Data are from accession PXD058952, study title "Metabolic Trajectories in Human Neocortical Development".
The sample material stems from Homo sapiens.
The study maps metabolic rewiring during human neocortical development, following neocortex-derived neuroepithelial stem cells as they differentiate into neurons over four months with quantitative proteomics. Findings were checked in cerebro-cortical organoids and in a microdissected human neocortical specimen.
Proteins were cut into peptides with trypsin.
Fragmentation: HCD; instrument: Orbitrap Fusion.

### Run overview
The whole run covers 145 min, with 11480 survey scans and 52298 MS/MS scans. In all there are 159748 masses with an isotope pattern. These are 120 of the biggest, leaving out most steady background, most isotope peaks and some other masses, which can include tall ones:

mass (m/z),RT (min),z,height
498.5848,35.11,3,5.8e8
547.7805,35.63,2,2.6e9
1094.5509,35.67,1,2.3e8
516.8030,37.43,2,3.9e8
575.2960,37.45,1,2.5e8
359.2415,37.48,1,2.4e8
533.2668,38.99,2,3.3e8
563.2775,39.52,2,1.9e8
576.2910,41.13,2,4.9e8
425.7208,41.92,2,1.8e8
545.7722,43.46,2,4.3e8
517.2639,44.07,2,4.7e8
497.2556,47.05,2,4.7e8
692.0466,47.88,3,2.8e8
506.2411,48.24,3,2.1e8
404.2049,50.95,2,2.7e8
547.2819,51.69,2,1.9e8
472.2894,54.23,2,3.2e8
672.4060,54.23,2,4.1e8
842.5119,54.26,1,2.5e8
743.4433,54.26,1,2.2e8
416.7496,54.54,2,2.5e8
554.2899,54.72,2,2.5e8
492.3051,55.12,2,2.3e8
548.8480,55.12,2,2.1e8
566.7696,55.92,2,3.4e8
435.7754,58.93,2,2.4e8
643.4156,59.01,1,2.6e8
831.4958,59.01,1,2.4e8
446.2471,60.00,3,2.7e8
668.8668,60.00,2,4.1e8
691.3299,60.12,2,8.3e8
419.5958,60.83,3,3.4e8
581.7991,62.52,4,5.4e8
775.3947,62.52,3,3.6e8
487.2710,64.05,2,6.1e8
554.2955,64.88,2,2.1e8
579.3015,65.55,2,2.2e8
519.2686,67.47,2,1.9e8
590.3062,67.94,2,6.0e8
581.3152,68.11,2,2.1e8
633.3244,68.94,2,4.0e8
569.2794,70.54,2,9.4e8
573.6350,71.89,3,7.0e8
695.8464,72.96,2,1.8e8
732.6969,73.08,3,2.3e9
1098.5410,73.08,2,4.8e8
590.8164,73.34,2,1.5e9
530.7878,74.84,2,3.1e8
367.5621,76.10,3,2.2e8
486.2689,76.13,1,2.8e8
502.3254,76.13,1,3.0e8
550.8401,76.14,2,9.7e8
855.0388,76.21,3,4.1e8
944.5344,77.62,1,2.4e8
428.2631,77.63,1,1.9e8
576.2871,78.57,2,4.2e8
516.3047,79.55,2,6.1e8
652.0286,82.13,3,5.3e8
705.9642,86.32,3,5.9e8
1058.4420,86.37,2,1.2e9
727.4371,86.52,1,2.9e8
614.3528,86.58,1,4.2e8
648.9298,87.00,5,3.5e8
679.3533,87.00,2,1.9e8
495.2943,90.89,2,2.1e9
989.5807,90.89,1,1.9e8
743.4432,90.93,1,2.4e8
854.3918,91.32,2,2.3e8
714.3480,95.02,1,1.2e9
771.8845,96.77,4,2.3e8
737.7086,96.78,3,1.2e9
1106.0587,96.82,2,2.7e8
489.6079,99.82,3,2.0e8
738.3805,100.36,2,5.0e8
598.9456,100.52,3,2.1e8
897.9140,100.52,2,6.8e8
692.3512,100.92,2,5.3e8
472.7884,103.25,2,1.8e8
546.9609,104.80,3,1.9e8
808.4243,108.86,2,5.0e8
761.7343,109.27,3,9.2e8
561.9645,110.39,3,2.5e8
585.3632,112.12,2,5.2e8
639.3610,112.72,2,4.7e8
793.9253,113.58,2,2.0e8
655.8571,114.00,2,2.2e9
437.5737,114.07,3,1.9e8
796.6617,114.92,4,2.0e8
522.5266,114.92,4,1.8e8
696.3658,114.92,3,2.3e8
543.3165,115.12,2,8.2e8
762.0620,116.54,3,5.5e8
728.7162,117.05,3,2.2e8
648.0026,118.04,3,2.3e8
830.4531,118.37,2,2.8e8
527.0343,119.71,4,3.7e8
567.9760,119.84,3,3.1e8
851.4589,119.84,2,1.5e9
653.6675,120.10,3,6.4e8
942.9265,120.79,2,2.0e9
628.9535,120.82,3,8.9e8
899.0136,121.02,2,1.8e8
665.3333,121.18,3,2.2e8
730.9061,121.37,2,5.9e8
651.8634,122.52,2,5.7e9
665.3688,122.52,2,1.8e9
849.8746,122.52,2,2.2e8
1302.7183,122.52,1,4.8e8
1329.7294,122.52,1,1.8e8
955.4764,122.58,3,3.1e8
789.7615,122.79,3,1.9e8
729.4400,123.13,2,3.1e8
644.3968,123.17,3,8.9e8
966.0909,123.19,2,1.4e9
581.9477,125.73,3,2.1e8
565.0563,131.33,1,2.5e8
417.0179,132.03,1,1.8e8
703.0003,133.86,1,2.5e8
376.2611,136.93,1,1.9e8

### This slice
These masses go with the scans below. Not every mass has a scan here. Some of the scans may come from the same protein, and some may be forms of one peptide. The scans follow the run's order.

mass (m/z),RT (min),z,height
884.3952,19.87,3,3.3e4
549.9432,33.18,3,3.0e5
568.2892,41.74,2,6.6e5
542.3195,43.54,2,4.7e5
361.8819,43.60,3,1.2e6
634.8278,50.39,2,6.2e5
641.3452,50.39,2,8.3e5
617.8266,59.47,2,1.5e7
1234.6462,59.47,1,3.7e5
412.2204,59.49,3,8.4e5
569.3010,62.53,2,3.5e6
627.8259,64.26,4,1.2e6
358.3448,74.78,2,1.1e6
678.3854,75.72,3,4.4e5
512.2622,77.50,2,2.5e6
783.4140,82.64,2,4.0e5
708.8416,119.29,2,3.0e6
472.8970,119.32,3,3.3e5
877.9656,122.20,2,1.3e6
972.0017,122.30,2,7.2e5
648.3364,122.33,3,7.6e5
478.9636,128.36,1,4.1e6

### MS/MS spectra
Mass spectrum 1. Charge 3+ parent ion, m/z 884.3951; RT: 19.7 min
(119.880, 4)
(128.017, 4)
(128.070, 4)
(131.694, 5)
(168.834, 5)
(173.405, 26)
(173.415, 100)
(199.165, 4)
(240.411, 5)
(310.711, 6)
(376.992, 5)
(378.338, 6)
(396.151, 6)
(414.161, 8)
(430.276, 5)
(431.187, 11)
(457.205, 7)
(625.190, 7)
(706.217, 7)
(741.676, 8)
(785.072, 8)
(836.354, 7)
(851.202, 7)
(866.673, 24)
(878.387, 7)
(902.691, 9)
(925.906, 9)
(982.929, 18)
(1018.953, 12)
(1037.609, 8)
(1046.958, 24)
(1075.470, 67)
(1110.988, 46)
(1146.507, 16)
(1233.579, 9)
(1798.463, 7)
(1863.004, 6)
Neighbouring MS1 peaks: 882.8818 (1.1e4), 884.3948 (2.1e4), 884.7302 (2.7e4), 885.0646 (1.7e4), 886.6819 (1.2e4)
Potential peptides:
1. SSANAAGGANSGGGSSGGASGGGGGTDQDRVK (prob. 60%)
2. something unlisted (prob. 40%)
Matched peaks: 414.161 b5-17; 431.187 b5; 878.387 precursor-18^3; 925.906 y22^2; 982.929 y23^2; 1046.958 y25^2; 1075.470 y26^2; 1110.988 y27^2; 1146.507 y28^2; 1233.579 y13

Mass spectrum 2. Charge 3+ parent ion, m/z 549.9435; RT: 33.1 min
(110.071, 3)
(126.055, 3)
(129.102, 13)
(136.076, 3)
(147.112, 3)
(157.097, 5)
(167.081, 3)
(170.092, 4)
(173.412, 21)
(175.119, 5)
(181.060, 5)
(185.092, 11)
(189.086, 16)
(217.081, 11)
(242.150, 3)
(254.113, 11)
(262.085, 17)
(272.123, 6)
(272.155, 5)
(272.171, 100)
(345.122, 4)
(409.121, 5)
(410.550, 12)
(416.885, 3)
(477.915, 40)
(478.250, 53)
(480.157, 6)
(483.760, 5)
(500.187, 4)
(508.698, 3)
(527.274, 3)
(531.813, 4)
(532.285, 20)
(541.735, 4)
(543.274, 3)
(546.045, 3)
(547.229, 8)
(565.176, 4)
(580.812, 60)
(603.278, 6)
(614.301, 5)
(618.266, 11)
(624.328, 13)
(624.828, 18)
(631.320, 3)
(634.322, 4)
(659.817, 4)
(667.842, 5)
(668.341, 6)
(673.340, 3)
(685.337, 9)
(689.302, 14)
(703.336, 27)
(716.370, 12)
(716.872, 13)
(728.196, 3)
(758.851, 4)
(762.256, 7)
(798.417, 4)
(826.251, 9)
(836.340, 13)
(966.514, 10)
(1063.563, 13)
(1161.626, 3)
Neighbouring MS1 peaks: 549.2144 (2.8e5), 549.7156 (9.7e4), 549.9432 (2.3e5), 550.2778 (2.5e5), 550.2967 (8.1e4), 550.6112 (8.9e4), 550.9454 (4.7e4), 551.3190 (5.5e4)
Potential peptides:
1. SEPSSPPPAIASHSQR (prob. 99%)
Matched peaks: 110.071 imm. H; 175.119 y1; 189.086 a2; 217.081 b2; 254.113 PSS-18 internal; 272.123 PSS internal; 477.915 y14^3; 478.250 y14^3 iso1; 483.760 y9^2; 527.274 y4; 532.285 y10^2; 580.812 y11^2; 614.301 y5; 624.328 y12^2; 624.828 y12^2 iso1; 667.842 y13^2; 668.341 y13^2 iso1; 685.337 y6; 716.370 y14^2; 716.872 y14^2 iso1; 798.417 y7; 966.514 y9; 1063.563 y10
Likely co-fragmented peptide: NM(ox)M(ox)AAC(cam)DPR (2+), giving 262.085 b2; 272.171 y2; 409.121 b3; 480.157 b4; 547.229 y4; 618.266 y5; 689.302 y6; 826.251 b7; 836.340 y7

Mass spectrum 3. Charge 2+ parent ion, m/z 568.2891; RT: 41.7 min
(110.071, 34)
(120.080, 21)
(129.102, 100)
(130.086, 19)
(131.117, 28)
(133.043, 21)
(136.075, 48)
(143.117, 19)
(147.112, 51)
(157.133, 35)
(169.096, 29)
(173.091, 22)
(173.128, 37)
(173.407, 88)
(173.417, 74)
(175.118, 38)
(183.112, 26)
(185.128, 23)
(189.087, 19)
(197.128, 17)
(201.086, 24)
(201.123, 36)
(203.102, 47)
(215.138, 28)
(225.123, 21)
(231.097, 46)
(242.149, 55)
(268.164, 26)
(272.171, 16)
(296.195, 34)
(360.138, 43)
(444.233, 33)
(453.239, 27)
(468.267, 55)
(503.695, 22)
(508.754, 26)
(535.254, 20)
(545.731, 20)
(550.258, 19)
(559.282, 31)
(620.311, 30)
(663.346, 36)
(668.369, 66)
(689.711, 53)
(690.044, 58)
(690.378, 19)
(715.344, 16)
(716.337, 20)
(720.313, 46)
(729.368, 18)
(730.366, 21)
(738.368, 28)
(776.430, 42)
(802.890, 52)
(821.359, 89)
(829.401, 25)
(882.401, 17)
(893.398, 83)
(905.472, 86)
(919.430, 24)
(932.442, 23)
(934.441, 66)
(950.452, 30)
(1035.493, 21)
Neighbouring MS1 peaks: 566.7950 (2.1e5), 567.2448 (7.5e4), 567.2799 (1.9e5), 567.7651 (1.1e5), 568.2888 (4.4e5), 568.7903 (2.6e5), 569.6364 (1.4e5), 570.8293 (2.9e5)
Potential peptides:
1. TEELKEQMK (prob. 99%)
Matched peaks: 129.102 y1-18; 130.086 y1-17; 147.112 y1; 203.102 a2; 231.097 b2; 360.138 b3; 444.233 y7-18^2; 453.239 y7^2; 508.754 y8-18^2; 535.254 y4; 559.282 precursor-18^2; 663.346 y5; 776.430 y6; 905.472 y7

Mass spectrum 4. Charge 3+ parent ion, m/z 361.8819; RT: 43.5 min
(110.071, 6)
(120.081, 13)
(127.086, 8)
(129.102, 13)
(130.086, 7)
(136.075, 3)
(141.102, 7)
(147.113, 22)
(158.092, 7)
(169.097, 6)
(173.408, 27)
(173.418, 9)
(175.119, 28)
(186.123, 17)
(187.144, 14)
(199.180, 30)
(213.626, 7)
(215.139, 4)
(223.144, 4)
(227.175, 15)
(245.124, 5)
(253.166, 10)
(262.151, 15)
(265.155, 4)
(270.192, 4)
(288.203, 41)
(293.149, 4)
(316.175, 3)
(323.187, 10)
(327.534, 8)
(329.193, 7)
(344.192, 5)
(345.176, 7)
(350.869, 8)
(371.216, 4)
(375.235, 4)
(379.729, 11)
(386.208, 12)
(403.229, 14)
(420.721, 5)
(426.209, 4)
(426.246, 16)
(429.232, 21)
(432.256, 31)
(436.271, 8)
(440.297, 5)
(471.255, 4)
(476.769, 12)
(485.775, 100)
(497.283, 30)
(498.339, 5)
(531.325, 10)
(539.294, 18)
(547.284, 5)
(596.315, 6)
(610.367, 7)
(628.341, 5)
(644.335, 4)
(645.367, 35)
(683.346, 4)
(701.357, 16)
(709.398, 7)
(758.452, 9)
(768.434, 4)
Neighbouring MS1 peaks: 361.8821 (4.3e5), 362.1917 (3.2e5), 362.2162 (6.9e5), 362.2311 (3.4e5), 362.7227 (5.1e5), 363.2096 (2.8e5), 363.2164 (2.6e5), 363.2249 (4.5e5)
Potential peptides:
1. ILRGPDGLSR (prob. 99%)
Matched peaks: 158.092 y1-17; 175.119 y1; 199.180 a2; 227.175 b2; 245.124 y2-17; 262.151 y2; 270.192 LR internal; 375.235 y3; 403.229 b8-17^2; 420.721 y8-17^2; 426.209 RGPD internal; 429.232 y8^2; 432.256 y4; 440.297 b4; 476.769 y9-18^2; 485.775 y9^2; 547.284 y5; 644.335 y6; 683.346 y7-18; 701.357 y7; 709.398 b7

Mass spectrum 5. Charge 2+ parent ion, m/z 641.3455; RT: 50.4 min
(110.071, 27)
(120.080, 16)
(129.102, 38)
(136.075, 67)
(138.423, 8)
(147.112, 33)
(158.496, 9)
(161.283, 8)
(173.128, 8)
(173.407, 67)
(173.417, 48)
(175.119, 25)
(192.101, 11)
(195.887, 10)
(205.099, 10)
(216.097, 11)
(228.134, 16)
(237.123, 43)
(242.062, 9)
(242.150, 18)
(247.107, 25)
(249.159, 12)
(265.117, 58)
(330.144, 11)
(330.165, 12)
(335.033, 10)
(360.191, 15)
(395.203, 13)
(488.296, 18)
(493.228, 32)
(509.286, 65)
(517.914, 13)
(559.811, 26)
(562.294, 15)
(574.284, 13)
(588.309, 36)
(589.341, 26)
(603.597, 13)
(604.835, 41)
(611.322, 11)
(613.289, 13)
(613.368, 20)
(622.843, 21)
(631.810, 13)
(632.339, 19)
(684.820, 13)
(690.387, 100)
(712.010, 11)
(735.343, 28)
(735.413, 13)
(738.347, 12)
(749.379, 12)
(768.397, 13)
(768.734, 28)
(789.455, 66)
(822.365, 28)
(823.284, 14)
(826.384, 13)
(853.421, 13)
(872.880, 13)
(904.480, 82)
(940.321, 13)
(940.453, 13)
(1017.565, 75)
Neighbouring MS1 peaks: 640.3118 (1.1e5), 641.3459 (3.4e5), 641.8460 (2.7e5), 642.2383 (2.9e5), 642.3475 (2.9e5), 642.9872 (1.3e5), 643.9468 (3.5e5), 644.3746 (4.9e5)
Potential peptides:
1. YTLDVTTGQRK (prob. 99%)
Matched peaks: 129.102 y1-18; 136.075 imm. Y; 147.112 y1; 237.123 a2; 247.107 b2-18; 265.117 b2; 330.165 TLD internal; 360.191 b3-18; 488.296 y4; 493.228 b4; 509.286 y9^2; 559.811 y10^2; 574.284 b5-18; 589.341 y5; 632.339 precursor-18^2; 690.387 y6; 789.455 y7; 904.480 y8; 1017.565 y9

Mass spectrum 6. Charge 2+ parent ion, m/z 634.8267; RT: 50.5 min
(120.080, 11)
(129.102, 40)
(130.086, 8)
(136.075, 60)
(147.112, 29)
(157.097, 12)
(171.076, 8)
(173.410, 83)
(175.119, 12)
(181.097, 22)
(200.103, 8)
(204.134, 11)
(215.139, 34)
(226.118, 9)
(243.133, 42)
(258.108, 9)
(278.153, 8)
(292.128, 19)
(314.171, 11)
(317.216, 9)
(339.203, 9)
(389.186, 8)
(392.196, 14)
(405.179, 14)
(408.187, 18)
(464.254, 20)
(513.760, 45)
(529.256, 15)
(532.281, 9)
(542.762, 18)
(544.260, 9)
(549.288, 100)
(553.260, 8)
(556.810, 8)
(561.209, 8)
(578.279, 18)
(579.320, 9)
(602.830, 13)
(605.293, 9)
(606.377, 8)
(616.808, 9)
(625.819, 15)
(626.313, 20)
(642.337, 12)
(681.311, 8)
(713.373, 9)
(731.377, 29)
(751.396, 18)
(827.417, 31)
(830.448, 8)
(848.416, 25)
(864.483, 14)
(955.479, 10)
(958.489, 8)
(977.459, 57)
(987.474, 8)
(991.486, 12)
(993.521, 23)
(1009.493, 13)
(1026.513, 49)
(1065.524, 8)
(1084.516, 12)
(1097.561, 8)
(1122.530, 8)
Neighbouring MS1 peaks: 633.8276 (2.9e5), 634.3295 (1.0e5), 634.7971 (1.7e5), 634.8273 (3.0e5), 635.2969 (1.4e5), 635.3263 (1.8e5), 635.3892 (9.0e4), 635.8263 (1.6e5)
Potential peptides:
1. LEAQNALHNMK (prob. 99%)
Matched peaks: 129.102 y1-18; 130.086 y1-17; 147.112 y1; 215.139 a2; 243.133 b2; 278.153 y2; 314.171 b3; 392.196 y3; 513.760 y9^2; 529.256 y4; 553.260 b10-17^2; 578.279 y10^2; 625.819 precursor-18^2; 626.313 precursor-17^2; 642.337 y5; 713.373 y6; 827.417 y7; 955.479 y8; 991.486 b9; 1009.493 y9-17; 1026.513 y9; 1122.530 b10

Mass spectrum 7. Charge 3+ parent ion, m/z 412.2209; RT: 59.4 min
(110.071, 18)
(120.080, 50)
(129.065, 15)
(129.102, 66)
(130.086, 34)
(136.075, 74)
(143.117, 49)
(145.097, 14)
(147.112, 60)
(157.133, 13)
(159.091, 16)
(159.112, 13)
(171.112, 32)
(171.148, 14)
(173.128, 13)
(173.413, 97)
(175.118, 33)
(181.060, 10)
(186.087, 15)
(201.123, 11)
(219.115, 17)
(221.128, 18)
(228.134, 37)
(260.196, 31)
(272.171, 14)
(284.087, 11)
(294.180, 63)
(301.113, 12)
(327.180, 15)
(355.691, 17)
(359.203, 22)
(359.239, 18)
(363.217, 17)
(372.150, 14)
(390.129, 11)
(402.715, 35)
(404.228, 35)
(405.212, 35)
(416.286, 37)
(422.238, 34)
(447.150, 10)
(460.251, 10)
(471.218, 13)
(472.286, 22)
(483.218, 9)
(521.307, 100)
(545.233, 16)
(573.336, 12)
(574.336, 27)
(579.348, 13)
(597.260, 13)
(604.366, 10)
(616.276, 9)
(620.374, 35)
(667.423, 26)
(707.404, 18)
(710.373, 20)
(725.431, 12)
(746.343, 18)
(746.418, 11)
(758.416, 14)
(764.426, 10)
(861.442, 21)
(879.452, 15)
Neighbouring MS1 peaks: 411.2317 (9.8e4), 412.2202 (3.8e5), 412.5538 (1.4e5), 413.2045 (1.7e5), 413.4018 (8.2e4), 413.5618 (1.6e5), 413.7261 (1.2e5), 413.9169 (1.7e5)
Potential peptides:
1. VAGQDGSVVQFK (prob. 99%)
Matched peaks: 120.080 imm. F; 129.102 y1-18; 130.086 y1-17; 143.117 a2; 147.112 y1; 171.112 b2; 228.134 b3; 294.180 y2; 301.113 GQD internal; 372.150 AGQD internal; 404.228 y3-18; 405.212 y3-17; 422.238 y3; 471.218 b5; 521.307 y4; 597.260 b7-18; 620.374 y5; 707.404 y6; 746.418 y7-18; 764.426 y7; 861.442 y8-18; 879.452 y8

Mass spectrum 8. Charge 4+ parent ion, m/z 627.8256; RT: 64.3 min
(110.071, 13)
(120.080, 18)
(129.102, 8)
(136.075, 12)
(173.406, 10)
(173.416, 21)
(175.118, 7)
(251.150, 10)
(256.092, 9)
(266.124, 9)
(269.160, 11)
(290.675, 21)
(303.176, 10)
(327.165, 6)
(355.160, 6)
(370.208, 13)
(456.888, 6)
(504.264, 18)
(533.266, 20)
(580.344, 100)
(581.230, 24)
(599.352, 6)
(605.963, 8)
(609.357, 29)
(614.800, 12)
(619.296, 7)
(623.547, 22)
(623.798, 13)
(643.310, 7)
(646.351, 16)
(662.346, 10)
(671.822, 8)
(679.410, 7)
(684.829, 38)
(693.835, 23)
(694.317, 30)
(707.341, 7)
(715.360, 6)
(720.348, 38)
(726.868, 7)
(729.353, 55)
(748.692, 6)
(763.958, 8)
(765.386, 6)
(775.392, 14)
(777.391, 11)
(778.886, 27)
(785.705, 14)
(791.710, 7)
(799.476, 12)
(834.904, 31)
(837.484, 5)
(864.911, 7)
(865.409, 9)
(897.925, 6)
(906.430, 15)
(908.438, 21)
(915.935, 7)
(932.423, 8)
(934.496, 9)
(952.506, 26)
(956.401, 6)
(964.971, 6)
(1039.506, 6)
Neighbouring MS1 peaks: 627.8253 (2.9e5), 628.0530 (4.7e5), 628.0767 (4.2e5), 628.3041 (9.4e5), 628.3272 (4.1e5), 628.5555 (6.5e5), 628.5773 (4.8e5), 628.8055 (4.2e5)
Potential peptides:
1. LHGVHQHYQGAGTAVN(deam)GTVPLTHI (prob. 99%)
Matched peaks: 110.071 imm. H; 136.075 imm. Y; 251.150 b2; 266.124 HQ internal; 269.160 y2; 290.675 y5^2; 370.208 y3; 580.344 y5; 614.800 b11^2; 643.310 b12^2; 679.410 y6; 684.829 b13-18^2; 693.835 b13^2; 720.348 b14-18^2; 729.353 b14^2; 778.886 b15^2; 837.484 y8; 864.911 b17^2; 865.409 b17^2 iso1; 906.430 b18-18^2; 934.496 y9-18; 952.506 y9; 964.971 b19^2

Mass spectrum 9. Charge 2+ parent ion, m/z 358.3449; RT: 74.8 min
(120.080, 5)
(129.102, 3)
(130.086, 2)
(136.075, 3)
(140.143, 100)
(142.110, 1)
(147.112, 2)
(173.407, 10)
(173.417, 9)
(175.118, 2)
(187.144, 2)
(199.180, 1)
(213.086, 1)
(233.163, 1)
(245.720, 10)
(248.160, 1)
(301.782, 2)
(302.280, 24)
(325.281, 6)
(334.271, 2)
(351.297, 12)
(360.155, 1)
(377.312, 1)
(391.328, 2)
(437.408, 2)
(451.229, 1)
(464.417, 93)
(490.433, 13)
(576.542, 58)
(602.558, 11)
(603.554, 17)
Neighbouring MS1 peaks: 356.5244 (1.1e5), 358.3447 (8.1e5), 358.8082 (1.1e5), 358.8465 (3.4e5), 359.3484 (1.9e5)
Potential peptides: unassigned

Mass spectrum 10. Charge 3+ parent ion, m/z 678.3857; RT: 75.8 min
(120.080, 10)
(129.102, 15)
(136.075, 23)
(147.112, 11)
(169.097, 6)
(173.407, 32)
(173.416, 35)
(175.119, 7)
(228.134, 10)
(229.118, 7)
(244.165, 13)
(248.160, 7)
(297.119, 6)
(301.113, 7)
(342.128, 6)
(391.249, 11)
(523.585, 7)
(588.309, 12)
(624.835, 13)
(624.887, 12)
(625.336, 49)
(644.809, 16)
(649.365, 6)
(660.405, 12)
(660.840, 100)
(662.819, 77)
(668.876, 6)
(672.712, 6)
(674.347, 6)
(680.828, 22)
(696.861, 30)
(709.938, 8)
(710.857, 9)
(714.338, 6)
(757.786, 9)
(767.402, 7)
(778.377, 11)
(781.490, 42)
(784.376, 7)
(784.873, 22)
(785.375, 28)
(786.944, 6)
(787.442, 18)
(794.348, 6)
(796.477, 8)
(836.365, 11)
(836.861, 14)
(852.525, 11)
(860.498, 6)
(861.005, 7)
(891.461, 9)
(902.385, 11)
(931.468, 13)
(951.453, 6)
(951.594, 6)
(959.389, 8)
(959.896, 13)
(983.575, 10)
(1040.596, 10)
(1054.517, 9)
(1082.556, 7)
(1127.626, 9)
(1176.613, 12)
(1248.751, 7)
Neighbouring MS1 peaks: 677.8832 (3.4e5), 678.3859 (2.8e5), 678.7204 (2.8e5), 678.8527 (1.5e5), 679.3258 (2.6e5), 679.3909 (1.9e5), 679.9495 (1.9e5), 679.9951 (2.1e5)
Potential peptides:
1. QGQETAVAPSLVAPALNK(me)PK (prob. 35%)
2. something unlisted (prob. 65%)
Matched peaks: 129.102 y1-18; 147.112 y1; 244.165 y2; 297.119 b3-17; 391.249 y7^2; 624.887 y12^2; 660.405 y13^2; 672.712 precursor-17^3; 709.938 y14^2; 714.338 b7; 781.490 y7; 785.375 b8; 852.525 y8; 860.498 y17^2; 861.005 y17^2 iso1; 951.453 b10-18; 951.594 y9; 1248.751 y12

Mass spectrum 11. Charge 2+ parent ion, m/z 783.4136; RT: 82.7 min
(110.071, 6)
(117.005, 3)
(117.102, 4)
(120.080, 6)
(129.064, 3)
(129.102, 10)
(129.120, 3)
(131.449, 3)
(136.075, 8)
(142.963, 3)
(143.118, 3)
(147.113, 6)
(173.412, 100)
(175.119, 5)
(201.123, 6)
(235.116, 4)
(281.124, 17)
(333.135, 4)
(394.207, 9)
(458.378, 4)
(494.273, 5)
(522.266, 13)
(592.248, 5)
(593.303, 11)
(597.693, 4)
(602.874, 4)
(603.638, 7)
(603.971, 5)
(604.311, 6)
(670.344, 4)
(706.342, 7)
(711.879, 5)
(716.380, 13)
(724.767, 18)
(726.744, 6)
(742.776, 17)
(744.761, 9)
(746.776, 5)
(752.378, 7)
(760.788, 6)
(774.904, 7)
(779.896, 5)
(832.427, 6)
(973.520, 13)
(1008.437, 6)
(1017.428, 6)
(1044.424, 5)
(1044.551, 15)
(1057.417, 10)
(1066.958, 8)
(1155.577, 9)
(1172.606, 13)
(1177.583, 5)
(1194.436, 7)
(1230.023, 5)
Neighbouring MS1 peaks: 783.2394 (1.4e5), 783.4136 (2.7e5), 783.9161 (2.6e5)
Potential peptides:
1. (ac)-THLQAGLSPETLEK (prob. 50%)
2. (ac)-THLQAGLSPETIEK (prob. 50%)
Leucine and isoleucine cannot be told apart here.
Matched peaks, assuming the first: 110.071 imm. H; 129.102 y1-18; 147.113 y1; 281.124 b2; 394.207 b3; 494.273 a4; 522.266 b4; 593.303 b5; 711.879 y13^2; 716.380 y6; 774.904 precursor-17^2; 832.427 b8-18; 973.520 y9; 1044.551 y10; 1155.577 y11-17; 1172.606 y11; 1177.583 b11

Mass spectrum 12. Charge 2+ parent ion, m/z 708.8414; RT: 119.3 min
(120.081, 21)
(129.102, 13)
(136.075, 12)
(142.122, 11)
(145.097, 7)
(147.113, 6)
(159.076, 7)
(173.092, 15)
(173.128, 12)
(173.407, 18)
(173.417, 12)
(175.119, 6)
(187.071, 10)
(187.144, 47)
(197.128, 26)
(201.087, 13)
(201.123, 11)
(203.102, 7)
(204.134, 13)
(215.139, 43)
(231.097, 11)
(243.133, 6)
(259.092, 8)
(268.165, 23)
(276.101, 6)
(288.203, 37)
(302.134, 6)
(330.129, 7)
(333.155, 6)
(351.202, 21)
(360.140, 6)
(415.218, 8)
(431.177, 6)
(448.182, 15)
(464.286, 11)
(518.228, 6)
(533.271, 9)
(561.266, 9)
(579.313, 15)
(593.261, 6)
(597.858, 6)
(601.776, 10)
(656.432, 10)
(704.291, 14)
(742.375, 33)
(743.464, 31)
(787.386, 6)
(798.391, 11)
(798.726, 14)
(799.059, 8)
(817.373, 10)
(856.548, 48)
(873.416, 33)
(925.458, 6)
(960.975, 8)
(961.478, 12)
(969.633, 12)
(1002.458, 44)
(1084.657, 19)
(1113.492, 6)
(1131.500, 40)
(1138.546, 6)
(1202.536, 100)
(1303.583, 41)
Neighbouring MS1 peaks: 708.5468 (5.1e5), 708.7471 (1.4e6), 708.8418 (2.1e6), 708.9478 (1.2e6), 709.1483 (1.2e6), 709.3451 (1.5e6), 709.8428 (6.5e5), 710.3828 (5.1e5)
Potential peptides:
1. ITAEEMYDIFGK (prob. 99%)
Matched peaks: 120.081 imm. F; 129.102 y1-18; 136.075 imm. Y; 145.097 TA-28 internal; 147.113 y1; 173.092 TA internal; 187.144 a2; 197.128 b2-18; 201.087 AE internal; 204.134 y2; 215.139 b2; 231.097 EE-28 internal; 259.092 EE internal; 268.165 b3-18; 302.134 TAE internal; 330.129 AEE internal; 351.202 y3; 415.218 b4; 431.177 TAEE internal; 464.286 y4; 579.313 y5; 593.261 y10-17^2; 601.776 y10^2; 742.375 y6; 873.416 y7; 1002.458 y8; 1113.492 y9-18; 1131.500 y9; 1202.536 y10; 1303.583 y11

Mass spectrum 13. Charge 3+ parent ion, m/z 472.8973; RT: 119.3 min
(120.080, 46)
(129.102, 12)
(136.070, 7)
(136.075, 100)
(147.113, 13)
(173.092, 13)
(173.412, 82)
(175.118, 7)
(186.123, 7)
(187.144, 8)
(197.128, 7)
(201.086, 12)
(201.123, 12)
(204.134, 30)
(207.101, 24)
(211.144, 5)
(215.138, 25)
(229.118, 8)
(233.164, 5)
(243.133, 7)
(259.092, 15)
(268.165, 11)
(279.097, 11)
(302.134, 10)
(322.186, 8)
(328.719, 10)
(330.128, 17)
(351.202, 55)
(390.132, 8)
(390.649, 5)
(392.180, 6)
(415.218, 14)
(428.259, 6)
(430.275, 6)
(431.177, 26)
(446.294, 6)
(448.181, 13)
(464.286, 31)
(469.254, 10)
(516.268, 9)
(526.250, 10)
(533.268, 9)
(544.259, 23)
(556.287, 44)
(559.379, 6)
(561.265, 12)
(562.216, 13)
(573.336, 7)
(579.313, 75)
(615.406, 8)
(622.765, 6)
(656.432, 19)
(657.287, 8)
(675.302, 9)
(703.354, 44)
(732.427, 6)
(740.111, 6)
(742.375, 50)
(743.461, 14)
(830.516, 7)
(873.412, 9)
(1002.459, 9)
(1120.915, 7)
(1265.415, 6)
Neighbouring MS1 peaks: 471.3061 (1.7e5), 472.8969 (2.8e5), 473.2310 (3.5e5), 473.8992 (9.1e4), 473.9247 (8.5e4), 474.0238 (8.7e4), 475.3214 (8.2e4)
The same neutral mass as scan 12, in a different charge state and at about the same time. Shared peaks include that scan's y1, y2, y3, y4, y5, y6, y7 and y8.
Potential peptides:
1. ITAEEMYDIFGK (prob. 99%)
Matched peaks: 120.080 imm. F; 129.102 y1-18; 136.075 imm. Y; 147.113 y1; 173.092 TA internal; 186.123 y2-18; 187.144 a2; 197.128 b2-18; 201.086 AE internal; 201.123 DI-28 internal; 204.134 y2; 215.138 b2; 229.118 DI internal; 259.092 EE internal; 268.165 b3-18; 279.097 YD internal; 302.134 TAE internal; 330.128 AEE internal; 351.202 y3; 390.132 EEM internal; 392.180 YDI internal; 415.218 b4; 431.177 TAEE internal; 464.286 y4; 516.268 a5; 526.250 b5-18; 544.259 b5; 579.313 y5; 657.287 b6-18; 675.302 b6; 742.375 y6; 873.412 y7; 1002.459 y8

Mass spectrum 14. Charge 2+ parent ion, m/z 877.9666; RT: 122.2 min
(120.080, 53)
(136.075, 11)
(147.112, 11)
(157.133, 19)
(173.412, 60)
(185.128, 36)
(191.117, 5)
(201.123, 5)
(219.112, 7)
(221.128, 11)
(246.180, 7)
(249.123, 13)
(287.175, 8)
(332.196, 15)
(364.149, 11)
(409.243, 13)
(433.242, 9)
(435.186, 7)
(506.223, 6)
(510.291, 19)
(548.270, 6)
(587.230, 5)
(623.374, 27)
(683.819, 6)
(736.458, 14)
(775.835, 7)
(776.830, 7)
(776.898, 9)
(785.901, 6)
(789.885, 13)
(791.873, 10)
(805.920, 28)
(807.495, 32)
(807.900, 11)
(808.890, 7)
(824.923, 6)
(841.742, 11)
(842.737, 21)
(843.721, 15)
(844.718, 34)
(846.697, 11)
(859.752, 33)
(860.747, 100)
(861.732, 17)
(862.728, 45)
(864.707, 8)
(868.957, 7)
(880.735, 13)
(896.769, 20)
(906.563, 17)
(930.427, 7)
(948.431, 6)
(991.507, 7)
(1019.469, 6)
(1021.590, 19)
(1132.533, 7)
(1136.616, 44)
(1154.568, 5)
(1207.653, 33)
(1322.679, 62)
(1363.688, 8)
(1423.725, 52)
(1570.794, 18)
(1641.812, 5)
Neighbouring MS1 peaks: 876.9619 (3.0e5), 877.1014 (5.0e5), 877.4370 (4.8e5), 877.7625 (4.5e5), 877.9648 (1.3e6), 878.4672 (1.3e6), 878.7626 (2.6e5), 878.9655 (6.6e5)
Potential peptides:
1. IAFTDADDVAILTYVK (prob. 99%)
Matched peaks: 120.080 imm. F; 136.075 imm. Y; 147.112 y1; 157.133 a2; 185.128 b2; 191.117 AF-28 internal; 219.112 AF internal; 221.128 FT-28 internal; 246.180 y2; 249.123 FT internal; 332.196 b3; 364.149 FTD internal; 409.243 y3; 433.242 b4; 435.186 AFTD internal; 510.291 y4; 548.270 b5; 623.374 y5; 736.458 y6; 776.898 y14-18^2; 785.901 y14^2; 807.495 y7; 868.957 precursor-18^2; 906.563 y8; 948.431 b9; 1019.469 b10; 1021.590 y9; 1136.616 y10; 1207.653 y11; 1322.679 y12; 1423.725 y13; 1570.794 y14

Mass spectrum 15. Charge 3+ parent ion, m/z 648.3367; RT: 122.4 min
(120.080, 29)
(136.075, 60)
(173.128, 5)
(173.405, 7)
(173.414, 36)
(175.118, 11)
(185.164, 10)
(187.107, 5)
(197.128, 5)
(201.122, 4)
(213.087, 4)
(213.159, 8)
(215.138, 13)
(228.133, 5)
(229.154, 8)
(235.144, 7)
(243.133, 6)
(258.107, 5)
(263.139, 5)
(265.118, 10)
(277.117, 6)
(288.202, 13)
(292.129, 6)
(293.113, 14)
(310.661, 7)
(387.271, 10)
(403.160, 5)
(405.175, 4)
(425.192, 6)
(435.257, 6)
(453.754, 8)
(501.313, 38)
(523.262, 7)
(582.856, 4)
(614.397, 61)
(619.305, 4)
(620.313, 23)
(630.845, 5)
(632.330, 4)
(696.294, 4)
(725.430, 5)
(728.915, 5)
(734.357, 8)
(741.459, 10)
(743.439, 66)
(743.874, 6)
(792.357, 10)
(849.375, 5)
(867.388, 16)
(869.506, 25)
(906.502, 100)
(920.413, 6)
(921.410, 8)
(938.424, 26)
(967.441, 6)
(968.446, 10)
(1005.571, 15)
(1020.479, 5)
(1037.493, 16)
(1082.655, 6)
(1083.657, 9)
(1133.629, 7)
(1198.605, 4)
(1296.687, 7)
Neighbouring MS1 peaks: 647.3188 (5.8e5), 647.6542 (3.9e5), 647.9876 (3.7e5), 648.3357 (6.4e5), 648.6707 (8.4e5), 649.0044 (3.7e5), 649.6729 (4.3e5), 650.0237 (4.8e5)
Potential peptides:
1. ELFEQYGAVYEINVLR (prob. 99%)
Matched peaks: 120.080 imm. F; 136.075 imm. Y; 175.118 y1; 185.164 VL-28 internal; 213.159 VL internal; 215.138 a2; 228.133 IN internal; 235.144 VY-28 internal; 243.133 b2; 258.107 EQ internal; 263.139 VY internal; 265.118 YE-28 internal; 277.117 FE internal; 288.202 y2; 292.129 QY internal; 293.113 YE internal; 387.271 y3; 405.175 FEQ internal; 453.754 y7^2; 501.313 y4; 614.397 y5; 725.430 y6-18; 743.439 y6; 792.357 b6-18; 849.375 b7-18; 867.388 b7; 906.502 y7; 920.413 b8-18; 938.424 b8; 1005.571 y8; 1037.493 b9; 1133.629 y10; 1296.687 y11

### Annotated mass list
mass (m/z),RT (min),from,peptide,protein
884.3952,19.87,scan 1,SSANAAGGANSGGGSSGGASGGGGGTDQDRVK (uncertain),"SOX3, if the peptide is right"
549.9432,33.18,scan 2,SEPSSPPPAIASHSQR,SOX3
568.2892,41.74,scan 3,TEELKEQMK,SMC1A
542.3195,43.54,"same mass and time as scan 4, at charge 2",ILRGPDGLSR,CELF1 (or a close relative)
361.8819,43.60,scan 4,ILRGPDGLSR,CELF1 (or a close relative)
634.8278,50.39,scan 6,LEAQNALHNMK,CELF1
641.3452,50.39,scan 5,YTLDVTTGQRK,HNRNPR (or a close relative)
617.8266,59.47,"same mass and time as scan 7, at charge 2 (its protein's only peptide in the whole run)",VAGQDGSVVQFK,SUMO3 (or a close relative) (rests on one peptide)
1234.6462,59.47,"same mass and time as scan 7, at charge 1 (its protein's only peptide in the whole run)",VAGQDGSVVQFK,SUMO3 (or a close relative) (rests on one peptide)
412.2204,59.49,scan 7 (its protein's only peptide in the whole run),VAGQDGSVVQFK,SUMO3 (or a close relative) (rests on one peptide)
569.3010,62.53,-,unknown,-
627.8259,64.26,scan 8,LHGVHQHYQGAGTAVN(deam)GTVPLTHI,SOX3
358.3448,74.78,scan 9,unknown,-
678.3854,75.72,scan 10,QGQETAVAPSLVAPALNK(me)PK (only a guess),"MAPRE1, if the peptide is right"
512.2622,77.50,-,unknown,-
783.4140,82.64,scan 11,(ac)-THLQAGLSPETLEK (I or L uncertain),CLVS1 (or a close relative)
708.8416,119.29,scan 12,ITAEEMYDIFGK,SF3B6
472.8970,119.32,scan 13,ITAEEMYDIFGK,SF3B6
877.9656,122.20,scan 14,IAFTDADDVAILTYVK,TERF2IP
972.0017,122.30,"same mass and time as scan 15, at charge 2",ELFEQYGAVYEINVLR,CELF1
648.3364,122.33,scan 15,ELFEQYGAVYEINVLR,CELF1
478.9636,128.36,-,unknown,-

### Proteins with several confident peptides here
- Scans 2 and 8: 2 peptides of Transcription factor SOX-3 (SOX3, P41225). These scans cover residues 376-391 and 423-446 of its 446 residues. Scan 1 may belong here too.
- Scans 4, 6 and 15: 3 peptides of CUGBP Elav-like family member 1 (CELF1, Q92879). These scans cover residues 34-49, 73-83 and 139-148 of its 486 residues. 1 of the peptides could also come from a close relative.